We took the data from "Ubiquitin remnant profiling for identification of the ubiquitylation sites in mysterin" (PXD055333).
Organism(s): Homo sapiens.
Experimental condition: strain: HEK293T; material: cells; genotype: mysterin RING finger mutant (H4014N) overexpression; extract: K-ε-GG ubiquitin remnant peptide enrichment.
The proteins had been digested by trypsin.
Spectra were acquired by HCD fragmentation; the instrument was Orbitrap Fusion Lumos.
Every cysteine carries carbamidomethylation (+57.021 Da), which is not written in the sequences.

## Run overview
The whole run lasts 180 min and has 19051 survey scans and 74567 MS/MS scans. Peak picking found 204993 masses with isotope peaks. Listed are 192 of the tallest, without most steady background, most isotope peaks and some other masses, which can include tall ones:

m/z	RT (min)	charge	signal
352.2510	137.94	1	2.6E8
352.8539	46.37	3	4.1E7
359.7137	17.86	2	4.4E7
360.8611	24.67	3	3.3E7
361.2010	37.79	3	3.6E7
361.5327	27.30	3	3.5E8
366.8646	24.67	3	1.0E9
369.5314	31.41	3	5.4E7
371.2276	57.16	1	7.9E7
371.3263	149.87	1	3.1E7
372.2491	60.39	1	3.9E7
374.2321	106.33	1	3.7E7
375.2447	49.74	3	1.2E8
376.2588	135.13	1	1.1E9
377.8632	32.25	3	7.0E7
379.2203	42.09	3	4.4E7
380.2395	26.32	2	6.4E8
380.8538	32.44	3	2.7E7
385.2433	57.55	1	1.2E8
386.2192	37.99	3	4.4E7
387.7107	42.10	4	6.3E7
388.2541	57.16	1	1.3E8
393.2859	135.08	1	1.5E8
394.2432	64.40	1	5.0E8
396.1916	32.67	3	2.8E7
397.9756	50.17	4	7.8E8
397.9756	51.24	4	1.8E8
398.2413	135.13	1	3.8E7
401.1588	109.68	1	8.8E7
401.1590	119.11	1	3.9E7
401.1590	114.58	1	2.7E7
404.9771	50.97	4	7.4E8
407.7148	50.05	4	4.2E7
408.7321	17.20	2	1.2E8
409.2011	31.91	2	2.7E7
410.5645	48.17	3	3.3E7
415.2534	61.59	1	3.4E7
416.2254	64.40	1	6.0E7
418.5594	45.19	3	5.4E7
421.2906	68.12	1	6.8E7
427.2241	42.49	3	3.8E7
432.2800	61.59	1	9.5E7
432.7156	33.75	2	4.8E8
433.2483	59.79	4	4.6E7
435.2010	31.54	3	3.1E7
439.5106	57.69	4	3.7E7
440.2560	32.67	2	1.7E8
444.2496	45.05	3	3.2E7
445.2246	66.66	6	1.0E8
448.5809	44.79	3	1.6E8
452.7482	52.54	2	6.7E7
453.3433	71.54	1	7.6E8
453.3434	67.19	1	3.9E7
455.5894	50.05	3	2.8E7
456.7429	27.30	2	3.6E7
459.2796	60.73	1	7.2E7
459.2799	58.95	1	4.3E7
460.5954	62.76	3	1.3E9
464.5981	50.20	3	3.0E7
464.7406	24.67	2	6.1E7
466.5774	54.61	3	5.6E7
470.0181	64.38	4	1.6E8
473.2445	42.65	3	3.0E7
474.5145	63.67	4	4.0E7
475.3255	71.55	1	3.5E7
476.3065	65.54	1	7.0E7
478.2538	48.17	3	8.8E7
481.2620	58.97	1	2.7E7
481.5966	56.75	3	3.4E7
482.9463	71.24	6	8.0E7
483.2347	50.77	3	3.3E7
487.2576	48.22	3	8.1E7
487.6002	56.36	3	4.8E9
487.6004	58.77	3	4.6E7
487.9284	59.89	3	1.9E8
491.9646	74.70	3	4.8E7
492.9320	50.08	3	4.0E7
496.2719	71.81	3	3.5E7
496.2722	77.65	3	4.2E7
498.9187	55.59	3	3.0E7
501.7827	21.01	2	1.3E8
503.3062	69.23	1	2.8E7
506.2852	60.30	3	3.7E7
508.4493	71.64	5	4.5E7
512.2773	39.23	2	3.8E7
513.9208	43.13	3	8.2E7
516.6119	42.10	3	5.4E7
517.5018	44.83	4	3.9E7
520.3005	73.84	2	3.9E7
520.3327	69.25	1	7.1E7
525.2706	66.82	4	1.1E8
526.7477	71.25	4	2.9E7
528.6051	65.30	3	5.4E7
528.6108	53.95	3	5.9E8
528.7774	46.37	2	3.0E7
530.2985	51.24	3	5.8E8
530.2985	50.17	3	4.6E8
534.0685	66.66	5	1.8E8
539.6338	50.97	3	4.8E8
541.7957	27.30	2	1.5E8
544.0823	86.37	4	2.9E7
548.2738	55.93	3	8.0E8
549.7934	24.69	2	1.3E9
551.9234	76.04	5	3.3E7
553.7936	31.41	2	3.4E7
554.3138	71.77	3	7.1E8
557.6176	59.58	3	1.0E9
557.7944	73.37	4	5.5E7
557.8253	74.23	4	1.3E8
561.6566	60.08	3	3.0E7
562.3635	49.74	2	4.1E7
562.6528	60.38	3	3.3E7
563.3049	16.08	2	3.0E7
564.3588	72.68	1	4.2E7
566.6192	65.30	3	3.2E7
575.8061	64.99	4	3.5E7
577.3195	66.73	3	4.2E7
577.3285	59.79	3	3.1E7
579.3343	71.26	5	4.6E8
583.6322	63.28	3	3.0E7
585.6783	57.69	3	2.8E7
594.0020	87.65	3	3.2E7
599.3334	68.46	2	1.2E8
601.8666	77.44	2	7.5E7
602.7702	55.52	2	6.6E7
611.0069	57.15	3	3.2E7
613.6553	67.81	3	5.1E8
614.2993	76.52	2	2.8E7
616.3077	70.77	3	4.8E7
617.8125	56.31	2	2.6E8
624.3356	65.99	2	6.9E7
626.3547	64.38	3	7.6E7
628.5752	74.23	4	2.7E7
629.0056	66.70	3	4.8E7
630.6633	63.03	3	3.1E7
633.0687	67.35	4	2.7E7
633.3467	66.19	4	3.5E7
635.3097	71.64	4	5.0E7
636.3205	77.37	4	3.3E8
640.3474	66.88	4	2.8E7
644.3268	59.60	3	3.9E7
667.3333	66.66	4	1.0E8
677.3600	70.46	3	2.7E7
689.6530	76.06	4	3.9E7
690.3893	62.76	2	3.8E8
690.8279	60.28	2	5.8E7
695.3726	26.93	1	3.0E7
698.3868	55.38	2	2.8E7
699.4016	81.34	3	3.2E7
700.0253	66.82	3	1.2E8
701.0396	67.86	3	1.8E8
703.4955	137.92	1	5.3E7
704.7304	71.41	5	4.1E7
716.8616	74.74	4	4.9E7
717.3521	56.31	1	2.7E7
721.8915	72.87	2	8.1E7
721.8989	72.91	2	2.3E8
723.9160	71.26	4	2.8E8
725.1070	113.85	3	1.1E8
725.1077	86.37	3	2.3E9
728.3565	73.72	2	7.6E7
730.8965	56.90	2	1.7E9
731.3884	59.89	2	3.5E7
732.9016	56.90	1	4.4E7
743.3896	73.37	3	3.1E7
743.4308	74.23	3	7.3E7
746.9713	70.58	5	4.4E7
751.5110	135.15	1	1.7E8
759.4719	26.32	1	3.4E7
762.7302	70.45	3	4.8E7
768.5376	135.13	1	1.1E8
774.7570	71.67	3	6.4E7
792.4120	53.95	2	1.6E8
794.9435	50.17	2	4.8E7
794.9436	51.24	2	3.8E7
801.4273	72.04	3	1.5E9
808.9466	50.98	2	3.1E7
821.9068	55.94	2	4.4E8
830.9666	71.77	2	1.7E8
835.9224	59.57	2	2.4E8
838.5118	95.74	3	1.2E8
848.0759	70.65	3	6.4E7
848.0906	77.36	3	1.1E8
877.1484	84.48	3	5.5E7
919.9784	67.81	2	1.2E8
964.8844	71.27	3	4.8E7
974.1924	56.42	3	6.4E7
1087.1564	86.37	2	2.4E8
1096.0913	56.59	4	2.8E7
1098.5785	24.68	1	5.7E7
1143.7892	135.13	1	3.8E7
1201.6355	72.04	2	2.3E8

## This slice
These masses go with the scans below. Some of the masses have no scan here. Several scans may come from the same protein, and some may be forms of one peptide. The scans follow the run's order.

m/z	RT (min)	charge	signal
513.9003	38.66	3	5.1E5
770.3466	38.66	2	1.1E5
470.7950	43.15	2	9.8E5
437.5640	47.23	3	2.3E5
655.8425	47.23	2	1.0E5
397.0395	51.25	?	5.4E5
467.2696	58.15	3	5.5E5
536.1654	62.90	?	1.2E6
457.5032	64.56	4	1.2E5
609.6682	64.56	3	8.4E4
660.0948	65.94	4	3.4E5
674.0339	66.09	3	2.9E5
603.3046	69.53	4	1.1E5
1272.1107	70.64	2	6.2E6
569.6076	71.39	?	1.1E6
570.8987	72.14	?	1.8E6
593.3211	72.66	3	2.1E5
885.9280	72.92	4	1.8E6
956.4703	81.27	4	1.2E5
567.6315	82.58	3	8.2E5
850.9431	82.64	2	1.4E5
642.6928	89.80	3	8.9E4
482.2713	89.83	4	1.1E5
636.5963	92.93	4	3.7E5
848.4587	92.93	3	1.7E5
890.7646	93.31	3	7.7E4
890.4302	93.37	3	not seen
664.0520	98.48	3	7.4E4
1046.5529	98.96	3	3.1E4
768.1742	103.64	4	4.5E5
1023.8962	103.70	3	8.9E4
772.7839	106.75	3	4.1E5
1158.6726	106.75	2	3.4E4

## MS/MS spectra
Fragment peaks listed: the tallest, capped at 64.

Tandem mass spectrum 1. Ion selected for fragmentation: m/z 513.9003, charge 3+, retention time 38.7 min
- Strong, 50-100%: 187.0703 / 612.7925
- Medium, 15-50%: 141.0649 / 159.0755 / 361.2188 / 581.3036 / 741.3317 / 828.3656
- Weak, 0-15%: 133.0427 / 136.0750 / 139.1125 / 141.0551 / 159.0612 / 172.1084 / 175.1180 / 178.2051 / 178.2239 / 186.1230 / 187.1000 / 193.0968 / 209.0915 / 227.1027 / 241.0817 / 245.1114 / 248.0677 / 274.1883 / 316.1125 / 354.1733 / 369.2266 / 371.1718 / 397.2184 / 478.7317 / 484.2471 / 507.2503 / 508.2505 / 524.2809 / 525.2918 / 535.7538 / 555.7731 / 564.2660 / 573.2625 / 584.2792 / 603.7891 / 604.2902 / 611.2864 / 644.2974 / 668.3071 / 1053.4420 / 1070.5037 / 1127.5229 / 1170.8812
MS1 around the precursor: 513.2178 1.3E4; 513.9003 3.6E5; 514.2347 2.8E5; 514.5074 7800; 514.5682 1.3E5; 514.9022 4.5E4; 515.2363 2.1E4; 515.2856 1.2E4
Top candidate: GEEPGK[+114.0429]SCGYSVR (confidence 0.99)
Protein: ATP-dependent RNA helicase A (DHX9, Q08211)
Fragment ions: y10++ = 612.7925 | b2+ = 187.0703 | y7+ = 828.3656 | a2+ = 159.0755 | y5+ = 581.3036 | y3+ = 361.2188 | y6+ = 741.3317 | y9+ = 1127.5229 | int. PGK[+114.0429] = 397.2184 | y1+ = 175.1180 | y4+ = 524.2809 | y11-H2O++ = 668.3071 | y8+ = 1070.5037 | y8++ = 535.7538 | b3+ = 316.1125 | int. PGK[+114.0429]S = 484.2471 | y9++ = 564.2660 | immonium Y = 136.0750 | y2+ = 274.1883 | int. EP-H2O = 209.0915 | y10-H2O++ = 603.7891 | y6++ = 371.1718 | int. SC = 248.0677 | y4-NH3+ = 507.2503 | y3-H2O++ = 172.1084 | int. EP = 227.1027 | immonium C(cam) = 133.0427

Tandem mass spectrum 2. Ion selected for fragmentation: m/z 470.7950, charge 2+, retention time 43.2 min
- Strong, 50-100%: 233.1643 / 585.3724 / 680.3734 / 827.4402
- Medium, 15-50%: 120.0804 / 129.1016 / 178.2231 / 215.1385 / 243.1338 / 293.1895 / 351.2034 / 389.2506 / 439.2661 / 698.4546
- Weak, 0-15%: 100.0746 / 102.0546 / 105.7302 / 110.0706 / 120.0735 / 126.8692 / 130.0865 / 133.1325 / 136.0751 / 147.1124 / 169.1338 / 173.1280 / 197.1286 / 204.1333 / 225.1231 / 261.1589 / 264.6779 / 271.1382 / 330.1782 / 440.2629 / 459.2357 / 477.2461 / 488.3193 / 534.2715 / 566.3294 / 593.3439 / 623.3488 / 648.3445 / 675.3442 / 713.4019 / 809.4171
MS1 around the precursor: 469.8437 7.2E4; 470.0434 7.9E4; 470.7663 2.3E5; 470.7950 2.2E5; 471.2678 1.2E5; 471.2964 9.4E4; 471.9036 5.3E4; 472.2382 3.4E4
Top candidate: ELLPVK[+114.0429]K (confidence 0.99)
Protein: ATP-dependent RNA helicase A (DHX9, Q08211)
Fragment ions: y4+ = 585.3724 | a2+ = 215.1385 | b2+ = 243.1338 | y2+ = 389.2506 | y4++ = 293.1895 | y5+ = 698.4546 | int. PVK[+114.0429] = 439.2661 | y1-H2O+ = 129.1016 | y3+ = 488.3193 | b2-H2O+ = 225.1231 | y1+ = 147.1124 | y1-NH3+ = 130.0865 | a1+ = 102.0546

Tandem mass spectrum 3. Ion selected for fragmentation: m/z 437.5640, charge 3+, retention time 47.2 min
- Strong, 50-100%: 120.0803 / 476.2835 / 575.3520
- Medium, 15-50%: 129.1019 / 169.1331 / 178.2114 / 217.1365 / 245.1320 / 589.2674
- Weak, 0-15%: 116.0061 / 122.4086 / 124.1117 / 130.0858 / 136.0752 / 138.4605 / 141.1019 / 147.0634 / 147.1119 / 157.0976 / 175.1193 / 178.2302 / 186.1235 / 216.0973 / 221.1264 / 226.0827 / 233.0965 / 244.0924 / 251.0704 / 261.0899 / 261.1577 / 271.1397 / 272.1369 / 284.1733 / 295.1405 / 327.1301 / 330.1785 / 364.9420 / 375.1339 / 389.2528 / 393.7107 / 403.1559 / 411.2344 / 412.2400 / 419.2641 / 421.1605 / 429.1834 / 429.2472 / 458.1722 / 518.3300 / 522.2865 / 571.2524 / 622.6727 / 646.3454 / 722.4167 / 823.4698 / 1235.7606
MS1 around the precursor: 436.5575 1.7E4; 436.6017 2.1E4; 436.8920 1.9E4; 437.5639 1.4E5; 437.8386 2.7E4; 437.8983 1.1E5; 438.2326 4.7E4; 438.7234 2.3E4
Top candidate: LMENTFVSK[+114.0429]K (confidence 0.99)
Protein: DNA replication ATP-dependent helicase/nuclease DNA2 (DNA2, P51530)
Fragment ions: immonium F = 120.0803 | y3+ = 476.2835 | y4+ = 575.3520 | a2+ = 217.1365 | y1-H2O+ = 129.1019 | b5+ = 589.2674 | b2+ = 245.1320 | y5+ = 722.4167 | y2+ = 389.2528 | int. VSK[+114.0429] = 429.2472 | int. NT = 216.0973 | int. SK[+114.0429] = 330.1785 | y6+ = 823.4698 | int. EN = 244.0924 | b5-H2O+ = 571.2524 | int. ME-CO = 233.0965 | int. ME = 261.0899 | y1+ = 147.1119 | y1-NH3+ = 130.0858 | y6++ = 412.2400 | int. EN-H2O = 226.0827 | int. VSK[+114.0429]-H2O = 411.2344 | int. MEN = 375.1339

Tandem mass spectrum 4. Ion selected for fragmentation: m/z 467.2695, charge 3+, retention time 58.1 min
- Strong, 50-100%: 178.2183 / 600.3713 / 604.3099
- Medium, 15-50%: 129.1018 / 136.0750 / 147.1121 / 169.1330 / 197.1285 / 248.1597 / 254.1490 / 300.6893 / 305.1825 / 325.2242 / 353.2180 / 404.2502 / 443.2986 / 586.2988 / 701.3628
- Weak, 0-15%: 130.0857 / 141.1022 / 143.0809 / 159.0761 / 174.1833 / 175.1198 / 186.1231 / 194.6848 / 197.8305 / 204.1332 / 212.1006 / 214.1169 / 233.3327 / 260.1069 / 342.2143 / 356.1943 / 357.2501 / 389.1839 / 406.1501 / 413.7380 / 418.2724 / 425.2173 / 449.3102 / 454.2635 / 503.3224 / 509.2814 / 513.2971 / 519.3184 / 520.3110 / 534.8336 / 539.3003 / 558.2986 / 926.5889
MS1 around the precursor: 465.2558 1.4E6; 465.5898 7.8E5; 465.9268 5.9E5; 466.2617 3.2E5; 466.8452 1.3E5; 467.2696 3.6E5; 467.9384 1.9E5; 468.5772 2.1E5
Top candidate: K[+114.0429]VFDPVPVGVTK (confidence 0.99)
Protein: ATP-dependent RNA helicase A (DHX9, Q08211)
Fragment ions: y6+ = 600.3713 | b4+ = 604.3099 | y6++ = 300.6893 | y4+ = 404.2502 | b5+ = 701.3628 | b4-H2O+ = 586.2988 | int. VPVG = 353.2180 | int. PV = 197.1285 | int. PVG = 254.1490 | y1+ = 147.1121 | y1-H2O+ = 129.1018 | y2+ = 248.1597 | int. PV-CO = 169.1330 | y1-NH3+ = 130.0857 | y5+ = 503.3224 | b2+ = 342.2143 | int. PVGVT = 454.2635

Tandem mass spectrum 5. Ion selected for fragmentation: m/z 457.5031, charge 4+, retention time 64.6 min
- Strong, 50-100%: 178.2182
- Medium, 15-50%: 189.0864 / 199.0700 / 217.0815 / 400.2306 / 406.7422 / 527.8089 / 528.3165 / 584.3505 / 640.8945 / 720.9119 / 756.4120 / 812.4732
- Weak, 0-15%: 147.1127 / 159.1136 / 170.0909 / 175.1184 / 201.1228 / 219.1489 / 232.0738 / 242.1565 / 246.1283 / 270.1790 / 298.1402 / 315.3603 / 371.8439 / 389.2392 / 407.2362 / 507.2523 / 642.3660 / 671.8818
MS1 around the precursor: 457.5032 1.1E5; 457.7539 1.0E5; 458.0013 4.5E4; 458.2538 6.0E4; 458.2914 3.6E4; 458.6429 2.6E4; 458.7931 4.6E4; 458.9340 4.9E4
Top candidate: DTVACILK[+114.0429]GLNKPQR (confidence 0.98)
Protein: DNA replication ATP-dependent helicase/nuclease DNA2 (DNA2, P51530)
Fragment ions: y9++ = 584.3505 | a2+ = 189.0864 | y10++ = 640.8945 | y7++ = 406.7422 | y7+ = 812.4732 | y3+ = 400.2306 | y4+ = 528.3165 | y11++ = 720.9119 | y8++ = 527.8089 | b2-H2O+ = 199.0700 | b2+ = 217.0815 | int. AC = 232.0738 | y5+ = 642.3660 | y1+ = 175.1184 | b3-H2O+ = 298.1402 | int. TV = 201.1228

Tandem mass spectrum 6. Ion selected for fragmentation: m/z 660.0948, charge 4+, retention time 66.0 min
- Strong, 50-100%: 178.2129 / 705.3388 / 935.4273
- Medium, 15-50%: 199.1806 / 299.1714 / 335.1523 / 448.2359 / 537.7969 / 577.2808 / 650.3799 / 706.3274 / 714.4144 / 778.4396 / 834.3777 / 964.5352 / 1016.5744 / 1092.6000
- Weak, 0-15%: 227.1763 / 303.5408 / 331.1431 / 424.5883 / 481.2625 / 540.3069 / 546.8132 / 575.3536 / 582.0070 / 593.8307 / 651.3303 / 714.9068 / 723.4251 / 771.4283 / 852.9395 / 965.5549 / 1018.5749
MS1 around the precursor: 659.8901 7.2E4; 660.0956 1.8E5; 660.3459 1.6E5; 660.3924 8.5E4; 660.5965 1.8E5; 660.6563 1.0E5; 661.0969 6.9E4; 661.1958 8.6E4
Top candidate: LGQIQK[+114.0429]VHPAIQQFTEQEICR (confidence 0.99)
Protein: DNA replication ATP-dependent helicase/nuclease DNA2 (DNA2, P51530)
Fragment ions: y7+ = 935.4273 | y5+ = 705.3388 | y6+ = 834.3777 | b12++ = 714.4144 | b13++ = 778.4396 | y4+ = 577.2808 | y3+ = 448.2359 | b3+ = 299.1714 | b11++ = 650.3799 | y2+ = 335.1523 | b10++ = 593.8307 | b8+ = 1018.5749 | b5+ = 540.3069

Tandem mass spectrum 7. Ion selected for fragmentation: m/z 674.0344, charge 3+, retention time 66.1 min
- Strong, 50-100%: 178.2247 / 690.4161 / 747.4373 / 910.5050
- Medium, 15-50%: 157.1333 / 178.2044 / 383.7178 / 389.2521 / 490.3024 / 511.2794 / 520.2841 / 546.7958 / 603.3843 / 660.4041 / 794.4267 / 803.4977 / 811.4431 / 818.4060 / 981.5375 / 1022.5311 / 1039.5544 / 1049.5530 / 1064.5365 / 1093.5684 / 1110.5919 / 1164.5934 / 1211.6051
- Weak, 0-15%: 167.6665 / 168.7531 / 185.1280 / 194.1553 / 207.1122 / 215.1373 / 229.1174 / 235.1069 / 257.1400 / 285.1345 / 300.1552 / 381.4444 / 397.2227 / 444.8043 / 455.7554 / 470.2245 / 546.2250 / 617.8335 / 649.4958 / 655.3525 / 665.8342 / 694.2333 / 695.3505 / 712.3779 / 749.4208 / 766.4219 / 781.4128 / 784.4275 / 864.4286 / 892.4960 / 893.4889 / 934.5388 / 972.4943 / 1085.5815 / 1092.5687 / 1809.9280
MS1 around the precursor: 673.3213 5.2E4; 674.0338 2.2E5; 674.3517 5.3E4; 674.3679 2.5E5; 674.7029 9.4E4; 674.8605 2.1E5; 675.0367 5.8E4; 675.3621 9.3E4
Top candidate: QLYHLGVVEAYSGLTK[+114.0429]K (confidence 0.75) or QLYHLGVVEAYSGLTKK[+114.0429] (confidence 0.25)
Protein: ATP-dependent RNA helicase A (DHX9, Q08211)
Fragment ions under the best match: y6+ = 747.4373 | b8+ = 910.5050 | y5+ = 660.4041 | b10+ = 1110.5919 | b7+ = 811.4431 | b7-NH3+ = 794.4267 | b9++ = 520.2841 | y3+ = 490.3024 | y2+ = 389.2521 | b10-H2O++ = 546.7958 | b9-H2O++ = 511.2794 | y8+ = 981.5375 | y4+ = 603.3843 | b10-NH3+ = 1093.5684 | b9-NH3+ = 1022.5311 | b9+ = 1039.5544 | b6+ = 712.3779 | b5+ = 655.3525 | b8-NH3+ = 893.4889 | b10-H2O+ = 1092.5687 | b6-NH3+ = 695.3505 | b8++ = 455.7554 | int. VEA = 300.1552 | int. AY-CO = 207.1122 | b8-H2O+ = 892.4960 | b7-H2O++ = 397.2227 | int. AY = 235.1069 | int. VE = 229.1174 | int. LT = 215.1373

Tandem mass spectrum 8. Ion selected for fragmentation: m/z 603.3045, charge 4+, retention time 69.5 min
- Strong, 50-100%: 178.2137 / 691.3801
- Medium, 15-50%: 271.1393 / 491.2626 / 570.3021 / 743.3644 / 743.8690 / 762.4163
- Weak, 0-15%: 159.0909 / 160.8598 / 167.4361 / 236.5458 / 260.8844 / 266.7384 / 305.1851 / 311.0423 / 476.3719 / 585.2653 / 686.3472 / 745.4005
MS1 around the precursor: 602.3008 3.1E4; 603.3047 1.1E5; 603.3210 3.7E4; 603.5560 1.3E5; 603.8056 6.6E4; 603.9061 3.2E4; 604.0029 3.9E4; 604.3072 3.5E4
Top candidate: VK[+114.0429]LFTAHNNMTNYATVWASK (confidence 0.90)
Protein: ATP-dependent RNA helicase A (DHX9, Q08211)
Fragment ions: y6+ = 691.3801 | y4+ = 491.2626 | y7+ = 762.4163 | b12++ isotope = 743.8690 | b9++ = 570.3021 | b12++ = 743.3644 | b11++ = 686.3472 | y3+ = 305.1851 | immonium W = 159.0909

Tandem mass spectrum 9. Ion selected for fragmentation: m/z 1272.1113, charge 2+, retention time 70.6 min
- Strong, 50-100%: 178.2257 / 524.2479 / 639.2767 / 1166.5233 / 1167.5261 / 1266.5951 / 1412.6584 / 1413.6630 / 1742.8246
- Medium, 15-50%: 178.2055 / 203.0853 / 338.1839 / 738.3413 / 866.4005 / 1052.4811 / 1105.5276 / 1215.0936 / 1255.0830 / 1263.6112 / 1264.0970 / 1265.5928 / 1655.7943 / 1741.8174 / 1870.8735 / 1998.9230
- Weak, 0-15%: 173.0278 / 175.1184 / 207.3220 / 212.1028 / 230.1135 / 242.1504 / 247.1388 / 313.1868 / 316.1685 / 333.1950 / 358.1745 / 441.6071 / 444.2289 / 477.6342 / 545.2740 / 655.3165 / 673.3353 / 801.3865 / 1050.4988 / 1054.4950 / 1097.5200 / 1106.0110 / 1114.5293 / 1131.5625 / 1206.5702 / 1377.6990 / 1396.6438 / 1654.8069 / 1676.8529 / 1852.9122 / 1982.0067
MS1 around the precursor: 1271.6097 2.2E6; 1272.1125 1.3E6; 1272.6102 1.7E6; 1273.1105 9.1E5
Top candidate: unknown

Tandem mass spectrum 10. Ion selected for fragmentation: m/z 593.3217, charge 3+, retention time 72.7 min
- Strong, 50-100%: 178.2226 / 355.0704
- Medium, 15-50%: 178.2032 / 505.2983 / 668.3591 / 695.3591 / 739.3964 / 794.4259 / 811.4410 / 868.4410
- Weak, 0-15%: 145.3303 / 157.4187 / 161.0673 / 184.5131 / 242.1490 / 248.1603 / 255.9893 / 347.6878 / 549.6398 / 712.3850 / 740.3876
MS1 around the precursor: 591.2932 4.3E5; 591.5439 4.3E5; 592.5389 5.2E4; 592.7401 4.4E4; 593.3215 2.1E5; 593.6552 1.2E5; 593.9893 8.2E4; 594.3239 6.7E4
Top candidate: QLYHLGVVEAYSGLTK (confidence 0.99)
Protein: ATP-dependent RNA helicase A (DHX9, Q08211)
Fragment ions: y8+ = 868.4410 | y7+ = 739.3964 | b7-NH3+ = 794.4259 | y6+ = 668.3591 | b7+ = 811.4410 | y5+ = 505.2983 | b6-H2O++ = 347.6878 | b2+ = 242.1490 | b6+ = 712.3850 | y2+ = 248.1603

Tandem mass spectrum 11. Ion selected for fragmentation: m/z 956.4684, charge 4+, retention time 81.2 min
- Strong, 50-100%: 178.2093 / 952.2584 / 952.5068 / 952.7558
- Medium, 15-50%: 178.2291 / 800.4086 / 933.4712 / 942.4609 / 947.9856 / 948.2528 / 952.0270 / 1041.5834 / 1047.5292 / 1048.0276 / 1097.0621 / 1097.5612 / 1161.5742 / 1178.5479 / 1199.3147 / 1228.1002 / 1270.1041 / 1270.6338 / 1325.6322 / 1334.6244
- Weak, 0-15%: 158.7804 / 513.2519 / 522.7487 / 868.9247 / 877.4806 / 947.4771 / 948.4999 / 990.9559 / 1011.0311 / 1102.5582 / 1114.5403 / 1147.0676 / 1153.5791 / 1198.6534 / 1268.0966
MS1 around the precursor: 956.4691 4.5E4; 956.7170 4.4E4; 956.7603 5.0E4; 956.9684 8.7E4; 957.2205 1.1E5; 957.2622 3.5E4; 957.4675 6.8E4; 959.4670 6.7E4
Top candidate: KEEQEVQATLESEEVDLNAGLHGNWTLENAK[+114.0429]AR (confidence 0.55)
Protein: ATP-dependent RNA helicase A (DHX9, Q08211), if the peptide is right
Fragment ions: y18++ isotope = 1048.0276 | y19++ isotope = 1097.5612 | y16++ = 933.4712 | y18++ = 1047.5292 | y20++ = 1161.5742 | y19++ = 1097.0621 | y23-NH3++ = 1325.6322 | b8+ = 942.4609 | b9-H2O++ = 513.2519

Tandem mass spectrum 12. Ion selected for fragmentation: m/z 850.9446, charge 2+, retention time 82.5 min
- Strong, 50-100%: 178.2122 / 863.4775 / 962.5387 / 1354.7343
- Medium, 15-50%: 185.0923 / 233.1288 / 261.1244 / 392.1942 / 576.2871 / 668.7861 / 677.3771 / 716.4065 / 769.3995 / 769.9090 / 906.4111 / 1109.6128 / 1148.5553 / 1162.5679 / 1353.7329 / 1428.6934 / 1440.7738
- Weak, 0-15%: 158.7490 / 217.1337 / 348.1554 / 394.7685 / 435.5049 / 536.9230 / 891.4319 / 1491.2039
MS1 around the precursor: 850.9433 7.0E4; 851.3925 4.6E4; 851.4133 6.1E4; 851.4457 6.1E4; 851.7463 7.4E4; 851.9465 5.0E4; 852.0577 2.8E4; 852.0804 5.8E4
Top candidate: YPSPFFVFGEK[+114.0429]IR (confidence 0.99)
Protein: ATP-dependent RNA helicase A (DHX9, Q08211)
Fragment ions: y6+ = 863.4775 | y7+ = 962.5387 | y10+ isotope = 1354.7343 | y10+ = 1353.7329 | y8+ = 1109.6128 | y11+ = 1440.7738 | y10++ = 677.3771 | y5+ = 716.4065 | b2+ = 261.1244 | a2+ = 233.1288 | int. PS = 185.0923 | int. PSPFF = 576.2871 | b3+ = 348.1554

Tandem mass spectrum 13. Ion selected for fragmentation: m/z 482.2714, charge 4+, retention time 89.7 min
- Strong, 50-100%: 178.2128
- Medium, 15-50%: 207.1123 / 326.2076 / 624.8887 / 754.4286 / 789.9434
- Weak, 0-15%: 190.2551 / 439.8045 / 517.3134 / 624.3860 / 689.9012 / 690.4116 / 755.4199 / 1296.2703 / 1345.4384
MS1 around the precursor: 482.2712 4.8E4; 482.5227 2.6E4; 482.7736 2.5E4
Top candidate: SFIAEMTIYIKQLGRR (confidence 0.90)
Protein: ATP-dependent RNA helicase A (DHX9, Q08211)
Fragment ions: a2+ = 207.1123 | y12++ = 754.4286 | y13++ = 789.9434 | y11++ = 689.9012 | y10++ = 624.3860 | y8++ = 517.3134

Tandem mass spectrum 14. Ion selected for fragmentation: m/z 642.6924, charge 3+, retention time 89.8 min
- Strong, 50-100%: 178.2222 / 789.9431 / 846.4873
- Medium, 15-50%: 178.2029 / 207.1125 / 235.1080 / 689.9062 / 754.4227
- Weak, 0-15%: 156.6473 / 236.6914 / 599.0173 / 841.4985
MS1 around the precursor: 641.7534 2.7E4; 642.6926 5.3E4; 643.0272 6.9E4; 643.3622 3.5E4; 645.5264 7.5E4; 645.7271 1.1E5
The same neutral mass as scan 13, in a different charge state and at about the same time. Recurring here: that scan's y11++, y12++ and y13++.
Top candidate: SFIAEMTIYIKQLGRR (confidence 0.90)
Protein: ATP-dependent RNA helicase A (DHX9, Q08211)
Fragment ions: y13++ = 789.9431 | y14++ = 846.4873 | y12++ = 754.4227 | a2+ = 207.1125 | y11++ = 689.9062 | b2+ = 235.1080

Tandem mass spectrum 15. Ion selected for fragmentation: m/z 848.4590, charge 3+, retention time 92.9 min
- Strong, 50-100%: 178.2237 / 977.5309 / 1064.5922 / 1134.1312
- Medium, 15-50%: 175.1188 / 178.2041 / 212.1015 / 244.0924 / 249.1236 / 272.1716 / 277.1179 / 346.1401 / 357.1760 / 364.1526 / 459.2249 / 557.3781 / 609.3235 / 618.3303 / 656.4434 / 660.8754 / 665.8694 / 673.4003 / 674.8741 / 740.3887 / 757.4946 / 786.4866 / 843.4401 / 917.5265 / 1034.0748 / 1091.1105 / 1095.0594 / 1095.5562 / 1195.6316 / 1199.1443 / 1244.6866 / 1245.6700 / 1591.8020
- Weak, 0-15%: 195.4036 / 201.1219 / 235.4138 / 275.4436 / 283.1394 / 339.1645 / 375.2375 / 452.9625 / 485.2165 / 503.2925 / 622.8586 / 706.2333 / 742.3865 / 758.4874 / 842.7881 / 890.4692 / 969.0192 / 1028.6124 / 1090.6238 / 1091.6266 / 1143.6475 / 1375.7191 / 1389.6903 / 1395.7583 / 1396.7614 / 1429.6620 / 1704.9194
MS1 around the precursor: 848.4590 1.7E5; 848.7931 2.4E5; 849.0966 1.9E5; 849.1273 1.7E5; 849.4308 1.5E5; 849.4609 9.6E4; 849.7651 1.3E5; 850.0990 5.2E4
Top candidate: FESILPRPHASIMFCTVGVLLR (confidence 0.99)
Protein: ATP-dependent RNA helicase A (DHX9, Q08211)
Fragment ions: y20++ = 1134.1312 | y17++ = 977.5309 | y9+ = 1064.5922 | y8+ = 917.5265 | y10+ = 1195.6316 | a2+ = 249.1236 | y18++ = 1034.0748 | b2+ = 277.1179 | b11++ = 618.3303 | y5+ = 557.3781 | y7+ = 757.4946 | b12-H2O++ = 665.8694 | y6+ = 656.4434 | b12++ = 674.8741 | b3+ = 364.1526 | b11-H2O++ = 609.3235 | b3-H2O+ = 346.1401 | b4-H2O+ = 459.2249 | y1+ = 175.1188 | b13++ = 740.3887 | y12+ isotope = 1396.7614 | y19++ = 1090.6238 | y17-NH3++ = 969.0192 | precursor-NH3+++ = 842.7881 | y12+ = 1395.7583 | int. SI = 201.1219

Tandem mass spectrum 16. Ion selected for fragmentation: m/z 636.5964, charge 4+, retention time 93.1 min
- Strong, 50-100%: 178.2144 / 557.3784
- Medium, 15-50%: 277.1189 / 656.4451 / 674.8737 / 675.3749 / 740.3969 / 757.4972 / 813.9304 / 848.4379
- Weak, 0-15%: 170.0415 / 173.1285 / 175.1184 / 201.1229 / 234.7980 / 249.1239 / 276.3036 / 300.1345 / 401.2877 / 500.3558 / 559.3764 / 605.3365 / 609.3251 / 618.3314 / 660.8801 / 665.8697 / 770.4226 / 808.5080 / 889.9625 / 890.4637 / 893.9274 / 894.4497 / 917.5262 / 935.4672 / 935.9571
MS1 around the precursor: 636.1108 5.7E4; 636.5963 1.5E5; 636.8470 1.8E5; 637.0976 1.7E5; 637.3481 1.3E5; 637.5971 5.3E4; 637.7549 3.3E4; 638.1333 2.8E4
The same neutral mass as scan 15, in a different charge state and at about the same time. Recurring here: that scan's b11++, b12++, b13++, y1+, y5+, y6+, y7+ and y8+.
Top candidate: FESILPRPHASIMFCTVGVLLR (confidence 0.99)
Protein: ATP-dependent RNA helicase A (DHX9, Q08211)
Fragment ions: y5+ = 557.3784 | b13++ = 740.3969 | y7+ = 757.4972 | y6+ = 656.4451 | b14++ = 813.9304 | b12++ isotope = 675.3749 | b12++ = 674.8737 | b2+ = 277.1189 | a2+ = 249.1239 | b12-H2O++ = 665.8697 | b16-NH3++ = 935.9571 | int. SI = 201.1229 | y3+ = 401.2877 | y4+ = 500.3558 | b11++ = 618.3314 | b16-H2O++ = 935.4672 | y8+ = 917.5262 | int. SI-CO = 173.1285 | b11-H2O++ = 609.3251 | y1+ = 175.1184

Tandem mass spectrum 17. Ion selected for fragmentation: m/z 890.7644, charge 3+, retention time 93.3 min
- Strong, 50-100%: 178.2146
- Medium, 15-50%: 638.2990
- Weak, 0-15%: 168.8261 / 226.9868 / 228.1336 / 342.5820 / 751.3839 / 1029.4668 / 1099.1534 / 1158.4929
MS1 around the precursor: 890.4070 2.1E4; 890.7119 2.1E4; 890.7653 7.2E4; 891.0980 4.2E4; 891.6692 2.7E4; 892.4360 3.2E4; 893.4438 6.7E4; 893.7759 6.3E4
Top candidate: LNLSQDEIK[+114.0429]QEVEDYLPSFCK at M+1 (confidence 0.90)
Protein: DNA replication ATP-dependent helicase/nuclease DNA2 (DNA2, P51530)
Fragment ions: y5+ = 638.2990 | b2+ = 228.1336 | y9+ = 1158.4929 | y8+ = 1029.4668 | y6+ = 751.3839

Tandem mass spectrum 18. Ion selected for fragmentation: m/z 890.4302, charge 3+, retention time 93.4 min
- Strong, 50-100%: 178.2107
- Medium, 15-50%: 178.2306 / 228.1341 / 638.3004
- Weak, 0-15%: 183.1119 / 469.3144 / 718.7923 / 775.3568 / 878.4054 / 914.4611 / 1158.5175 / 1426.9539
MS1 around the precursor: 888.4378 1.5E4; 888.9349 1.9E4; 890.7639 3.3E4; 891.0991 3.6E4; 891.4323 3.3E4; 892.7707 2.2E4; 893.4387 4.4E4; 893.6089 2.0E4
Top candidate: LNLSQDEIK[+114.0429]QEVEDYLPSFCK (confidence 0.60)
Protein: DNA replication ATP-dependent helicase/nuclease DNA2 (DNA2, P51530), if the peptide is right
Fragment ions: y5+ = 638.3004 | b2+ = 228.1341 | y9+ = 1158.5175 | y7+ = 914.4611

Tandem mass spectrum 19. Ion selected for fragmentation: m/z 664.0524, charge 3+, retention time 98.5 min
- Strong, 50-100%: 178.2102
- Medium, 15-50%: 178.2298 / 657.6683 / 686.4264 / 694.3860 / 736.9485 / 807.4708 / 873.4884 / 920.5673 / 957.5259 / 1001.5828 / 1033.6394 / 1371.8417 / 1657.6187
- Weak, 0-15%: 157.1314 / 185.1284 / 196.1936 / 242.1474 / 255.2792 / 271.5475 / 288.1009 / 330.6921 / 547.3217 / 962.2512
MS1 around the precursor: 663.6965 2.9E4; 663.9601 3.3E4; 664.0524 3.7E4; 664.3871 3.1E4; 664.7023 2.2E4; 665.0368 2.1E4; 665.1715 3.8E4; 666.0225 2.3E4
Top candidate: GM[+15.9949]TLVTPLQLLLFASK[+114.0429]K (confidence 0.80) or GM[+15.9949]TLVTPLQLLLFASKK[+114.0429] (confidence 0.05)
Protein: ATP-dependent RNA helicase A (DHX9, Q08211)
Fragment ions under the best match: y6+ = 807.4708 | y5+ = 694.3860 | y11+ = 1371.8417 | y7+ = 920.5673 | y8+ = 1033.6394 | b9+ = 957.5259 | y11++ = 686.4264 | y12++ = 736.9485 | y4+ = 547.3217 | b3-H2O+ = 288.1009

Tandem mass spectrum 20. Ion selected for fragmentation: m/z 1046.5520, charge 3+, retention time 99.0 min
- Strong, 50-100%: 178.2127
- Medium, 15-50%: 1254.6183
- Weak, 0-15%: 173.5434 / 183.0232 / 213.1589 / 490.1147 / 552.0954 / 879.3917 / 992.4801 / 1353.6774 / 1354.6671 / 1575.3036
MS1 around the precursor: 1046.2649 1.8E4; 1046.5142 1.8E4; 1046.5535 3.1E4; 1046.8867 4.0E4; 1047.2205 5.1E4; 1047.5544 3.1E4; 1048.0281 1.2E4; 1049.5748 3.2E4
Top candidate: VILSTNIAETSITINDVVYVIDSCK[+114.0429]QK (confidence 0.60)
Protein: ATP-dependent RNA helicase A (DHX9, Q08211), if the peptide is right
Fragment ions: y9+ = 1254.6183 | y6+ = 879.3917 | y7+ = 992.4801 | y23-NH3++ = 1354.6671 | y10+ = 1353.6774 | b2+ = 213.1589

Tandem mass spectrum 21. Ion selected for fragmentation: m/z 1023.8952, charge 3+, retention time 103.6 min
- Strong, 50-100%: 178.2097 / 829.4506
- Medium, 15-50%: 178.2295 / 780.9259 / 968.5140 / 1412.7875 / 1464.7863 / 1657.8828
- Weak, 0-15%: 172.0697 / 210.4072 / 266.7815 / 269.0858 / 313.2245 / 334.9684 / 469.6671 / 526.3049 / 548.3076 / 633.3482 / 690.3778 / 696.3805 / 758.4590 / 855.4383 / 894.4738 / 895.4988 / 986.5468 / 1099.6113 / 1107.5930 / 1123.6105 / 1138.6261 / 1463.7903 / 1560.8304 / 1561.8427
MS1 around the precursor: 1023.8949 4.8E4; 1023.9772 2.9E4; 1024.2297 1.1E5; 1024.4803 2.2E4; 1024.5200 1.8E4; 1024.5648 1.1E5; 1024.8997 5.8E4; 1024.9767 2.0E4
Top candidate: LGGIGQFLAK[+114.0429]AIEPPPLDAVIEAEHTLR (confidence 0.90)
Protein: ATP-dependent RNA helicase A (DHX9, Q08211)
Fragment ions: y15++ = 829.4506 | y14++ = 780.9259 | b13+ = 1412.7875 | y8+ = 968.5140 | y15+ = 1657.8828 | y13+ isotope = 1464.7863 | y14+ isotope = 1561.8427 | y13+ = 1463.7903 | b10+ = 1099.6113 | y14+ = 1560.8304 | b6+ = 526.3049 | y10+ = 1138.6261 | y7+ = 855.4383

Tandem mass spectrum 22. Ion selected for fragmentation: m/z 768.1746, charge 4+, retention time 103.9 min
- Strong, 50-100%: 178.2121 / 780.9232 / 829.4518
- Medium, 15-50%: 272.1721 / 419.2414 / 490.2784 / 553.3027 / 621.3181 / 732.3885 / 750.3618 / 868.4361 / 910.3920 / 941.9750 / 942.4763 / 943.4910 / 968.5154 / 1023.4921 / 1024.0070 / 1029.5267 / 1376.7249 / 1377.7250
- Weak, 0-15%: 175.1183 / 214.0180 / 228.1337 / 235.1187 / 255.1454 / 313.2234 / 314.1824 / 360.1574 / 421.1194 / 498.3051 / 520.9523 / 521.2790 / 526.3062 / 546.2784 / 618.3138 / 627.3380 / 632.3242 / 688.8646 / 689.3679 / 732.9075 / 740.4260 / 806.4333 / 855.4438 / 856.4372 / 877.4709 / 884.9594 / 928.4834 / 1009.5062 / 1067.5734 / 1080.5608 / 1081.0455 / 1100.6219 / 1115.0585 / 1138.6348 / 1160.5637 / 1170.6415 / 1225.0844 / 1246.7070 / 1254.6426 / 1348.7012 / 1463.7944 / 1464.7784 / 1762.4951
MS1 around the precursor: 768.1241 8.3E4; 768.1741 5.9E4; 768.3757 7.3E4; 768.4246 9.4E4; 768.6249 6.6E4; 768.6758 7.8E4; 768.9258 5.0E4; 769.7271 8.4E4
Same neutral mass as scan 21, in a different charge state and at about the same time. Shared peaks include scan 21's b6+, y7+, y8+, y10+, y13+, y14++ and y15++.
Top candidate: LGGIGQFLAK[+114.0429]AIEPPPLDAVIEAEHTLR (confidence 0.90)
Protein: ATP-dependent RNA helicase A (DHX9, Q08211)
Fragment ions: y15++ = 829.4518 | y14++ = 780.9232 | y8+ = 968.5154 | y15+++ = 553.3027 | y13++ = 732.3885 | y16-H2O++ = 884.9594 | y14+++ = 520.9523 | y9+ = 1067.5734 | b6+ = 526.3062 | a6+ = 498.3051 | b3+ = 228.1337 | y1+ = 175.1183 | y12-H2O+ = 1348.7012 | y13+ = 1463.7944 | y11++ = 627.3380 | y10+ = 1138.6348 | b11+ = 1170.6415 | y7+ = 855.4438 | y4-NH3++ = 255.1454 | y11-H2O++ = 618.3138

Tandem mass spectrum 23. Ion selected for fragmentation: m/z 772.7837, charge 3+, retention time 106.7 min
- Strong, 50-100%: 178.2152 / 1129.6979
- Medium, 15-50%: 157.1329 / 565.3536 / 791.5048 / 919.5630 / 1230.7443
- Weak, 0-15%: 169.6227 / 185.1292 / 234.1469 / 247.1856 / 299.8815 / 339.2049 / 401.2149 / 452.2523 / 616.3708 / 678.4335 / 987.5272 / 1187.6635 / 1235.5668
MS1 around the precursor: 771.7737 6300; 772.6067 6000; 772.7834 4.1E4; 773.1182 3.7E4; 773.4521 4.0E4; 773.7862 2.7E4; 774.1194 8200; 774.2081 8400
Top candidate: AISAK[+114.0429]GMTLVTPLQLLLFASK (confidence 0.90)
Protein: ATP-dependent RNA helicase A (DHX9, Q08211)
Fragment ions: y10+ = 1129.6979 | y8+ = 919.5630 | y11+ = 1230.7443 | y10++ = 565.3536 | a2+ = 157.1329 | y7+ = 791.5048 | int. PLQ = 339.2049 | b9+ = 987.5272 | y4+ = 452.2523 | b11+ = 1187.6635 | y2+ = 234.1469 | int. SAK[+114.0429] = 401.2149 | b2+ = 185.1292

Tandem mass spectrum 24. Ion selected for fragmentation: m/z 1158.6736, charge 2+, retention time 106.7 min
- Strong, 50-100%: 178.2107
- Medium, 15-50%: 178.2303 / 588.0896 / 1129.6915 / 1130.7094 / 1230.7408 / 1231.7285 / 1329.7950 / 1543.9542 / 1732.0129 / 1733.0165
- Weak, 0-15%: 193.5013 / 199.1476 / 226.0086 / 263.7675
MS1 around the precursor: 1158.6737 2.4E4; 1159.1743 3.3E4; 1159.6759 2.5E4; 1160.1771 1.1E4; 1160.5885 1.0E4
Top candidate: AISAK[+114.0429]GMTLVTPLQLLLFASK (confidence 0.90)
Protein: ATP-dependent RNA helicase A (DHX9, Q08211)
Fragment ions: y11+ = 1230.7408 | y16+ isotope = 1733.0165 | y12+ = 1329.7950 | y10+ = 1129.6915 | y16+ = 1732.0129 | y14+ = 1543.9542

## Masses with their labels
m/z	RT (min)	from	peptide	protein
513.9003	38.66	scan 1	GEEPGK[+114.0429]SCGYSVR	DHX9
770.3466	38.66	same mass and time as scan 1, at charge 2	GEEPGK[+114.0429]SCGYSVR	DHX9
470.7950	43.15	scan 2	ELLPVK[+114.0429]K	DHX9
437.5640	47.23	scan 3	LMENTFVSK[+114.0429]K	DNA2
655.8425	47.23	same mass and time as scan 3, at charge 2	LMENTFVSK[+114.0429]K	DNA2
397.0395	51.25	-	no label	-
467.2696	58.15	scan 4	K[+114.0429]VFDPVPVGVTK	DHX9
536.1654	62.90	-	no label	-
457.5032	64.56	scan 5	DTVACILK[+114.0429]GLNKPQR	DNA2
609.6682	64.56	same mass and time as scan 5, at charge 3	DTVACILK[+114.0429]GLNKPQR	DNA2
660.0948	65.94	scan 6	LGQIQK[+114.0429]VHPAIQQFTEQEICR	DNA2
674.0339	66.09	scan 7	QLYHLGVVEAYSGLTK[+114.0429]K (site uncertain)	DHX9
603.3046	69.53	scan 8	VK[+114.0429]LFTAHNNMTNYATVWASK	DHX9
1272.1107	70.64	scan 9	no label	-
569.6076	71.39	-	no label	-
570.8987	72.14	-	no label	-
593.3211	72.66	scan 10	QLYHLGVVEAYSGLTK	DHX9
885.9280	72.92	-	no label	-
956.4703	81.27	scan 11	KEEQEVQATLESEEVDLNAGLHGNWTLENAK[+114.0429]AR (uncertain)	DHX9, if the peptide is right
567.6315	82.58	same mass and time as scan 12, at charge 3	YPSPFFVFGEK[+114.0429]IR	DHX9
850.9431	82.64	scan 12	YPSPFFVFGEK[+114.0429]IR	DHX9
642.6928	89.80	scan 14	SFIAEMTIYIKQLGRR	DHX9
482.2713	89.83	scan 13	SFIAEMTIYIKQLGRR	DHX9
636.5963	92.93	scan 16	FESILPRPHASIMFCTVGVLLR	DHX9
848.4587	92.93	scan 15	FESILPRPHASIMFCTVGVLLR	DHX9
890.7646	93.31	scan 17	LNLSQDEIK[+114.0429]QEVEDYLPSFCK at M+1	DNA2
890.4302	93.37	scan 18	LNLSQDEIK[+114.0429]QEVEDYLPSFCK (uncertain)	DNA2, if the peptide is right
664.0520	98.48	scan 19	GM[+15.9949]TLVTPLQLLLFASK[+114.0429]K (site uncertain)	DHX9
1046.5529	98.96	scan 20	VILSTNIAETSITINDVVYVIDSCK[+114.0429]QK (uncertain)	DHX9, if the peptide is right
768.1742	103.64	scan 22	LGGIGQFLAK[+114.0429]AIEPPPLDAVIEAEHTLR	DHX9
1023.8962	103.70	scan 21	LGGIGQFLAK[+114.0429]AIEPPPLDAVIEAEHTLR	DHX9
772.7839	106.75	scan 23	AISAK[+114.0429]GMTLVTPLQLLLFASK	DHX9
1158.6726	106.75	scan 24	AISAK[+114.0429]GMTLVTPLQLLLFASK	DHX9

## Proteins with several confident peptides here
- Scans 1, 2, 4, 7, 8, 10, 12, 13, 14, 15, 16, 19, 21, 22, 23 and 24: 12 peptides of ATP-dependent RNA helicase A (DHX9, Q08211). These scans cover residues 210-225, 249-265, 386-392, 462-496, 697-708, 736-755, 810-837, 1038-1050 and 1053-1074 of its 1270 residues. Scans 11 and 20 may belong here too.
- Scans 3, 5, 6 and 17: 4 peptides of DNA replication ATP-dependent helicase/nuclease DNA2 (DNA2, P51530). These scans cover residues 199-219, 581-590, 617-631 and 699-719 of its 1060 residues. Scan 18 may belong here too.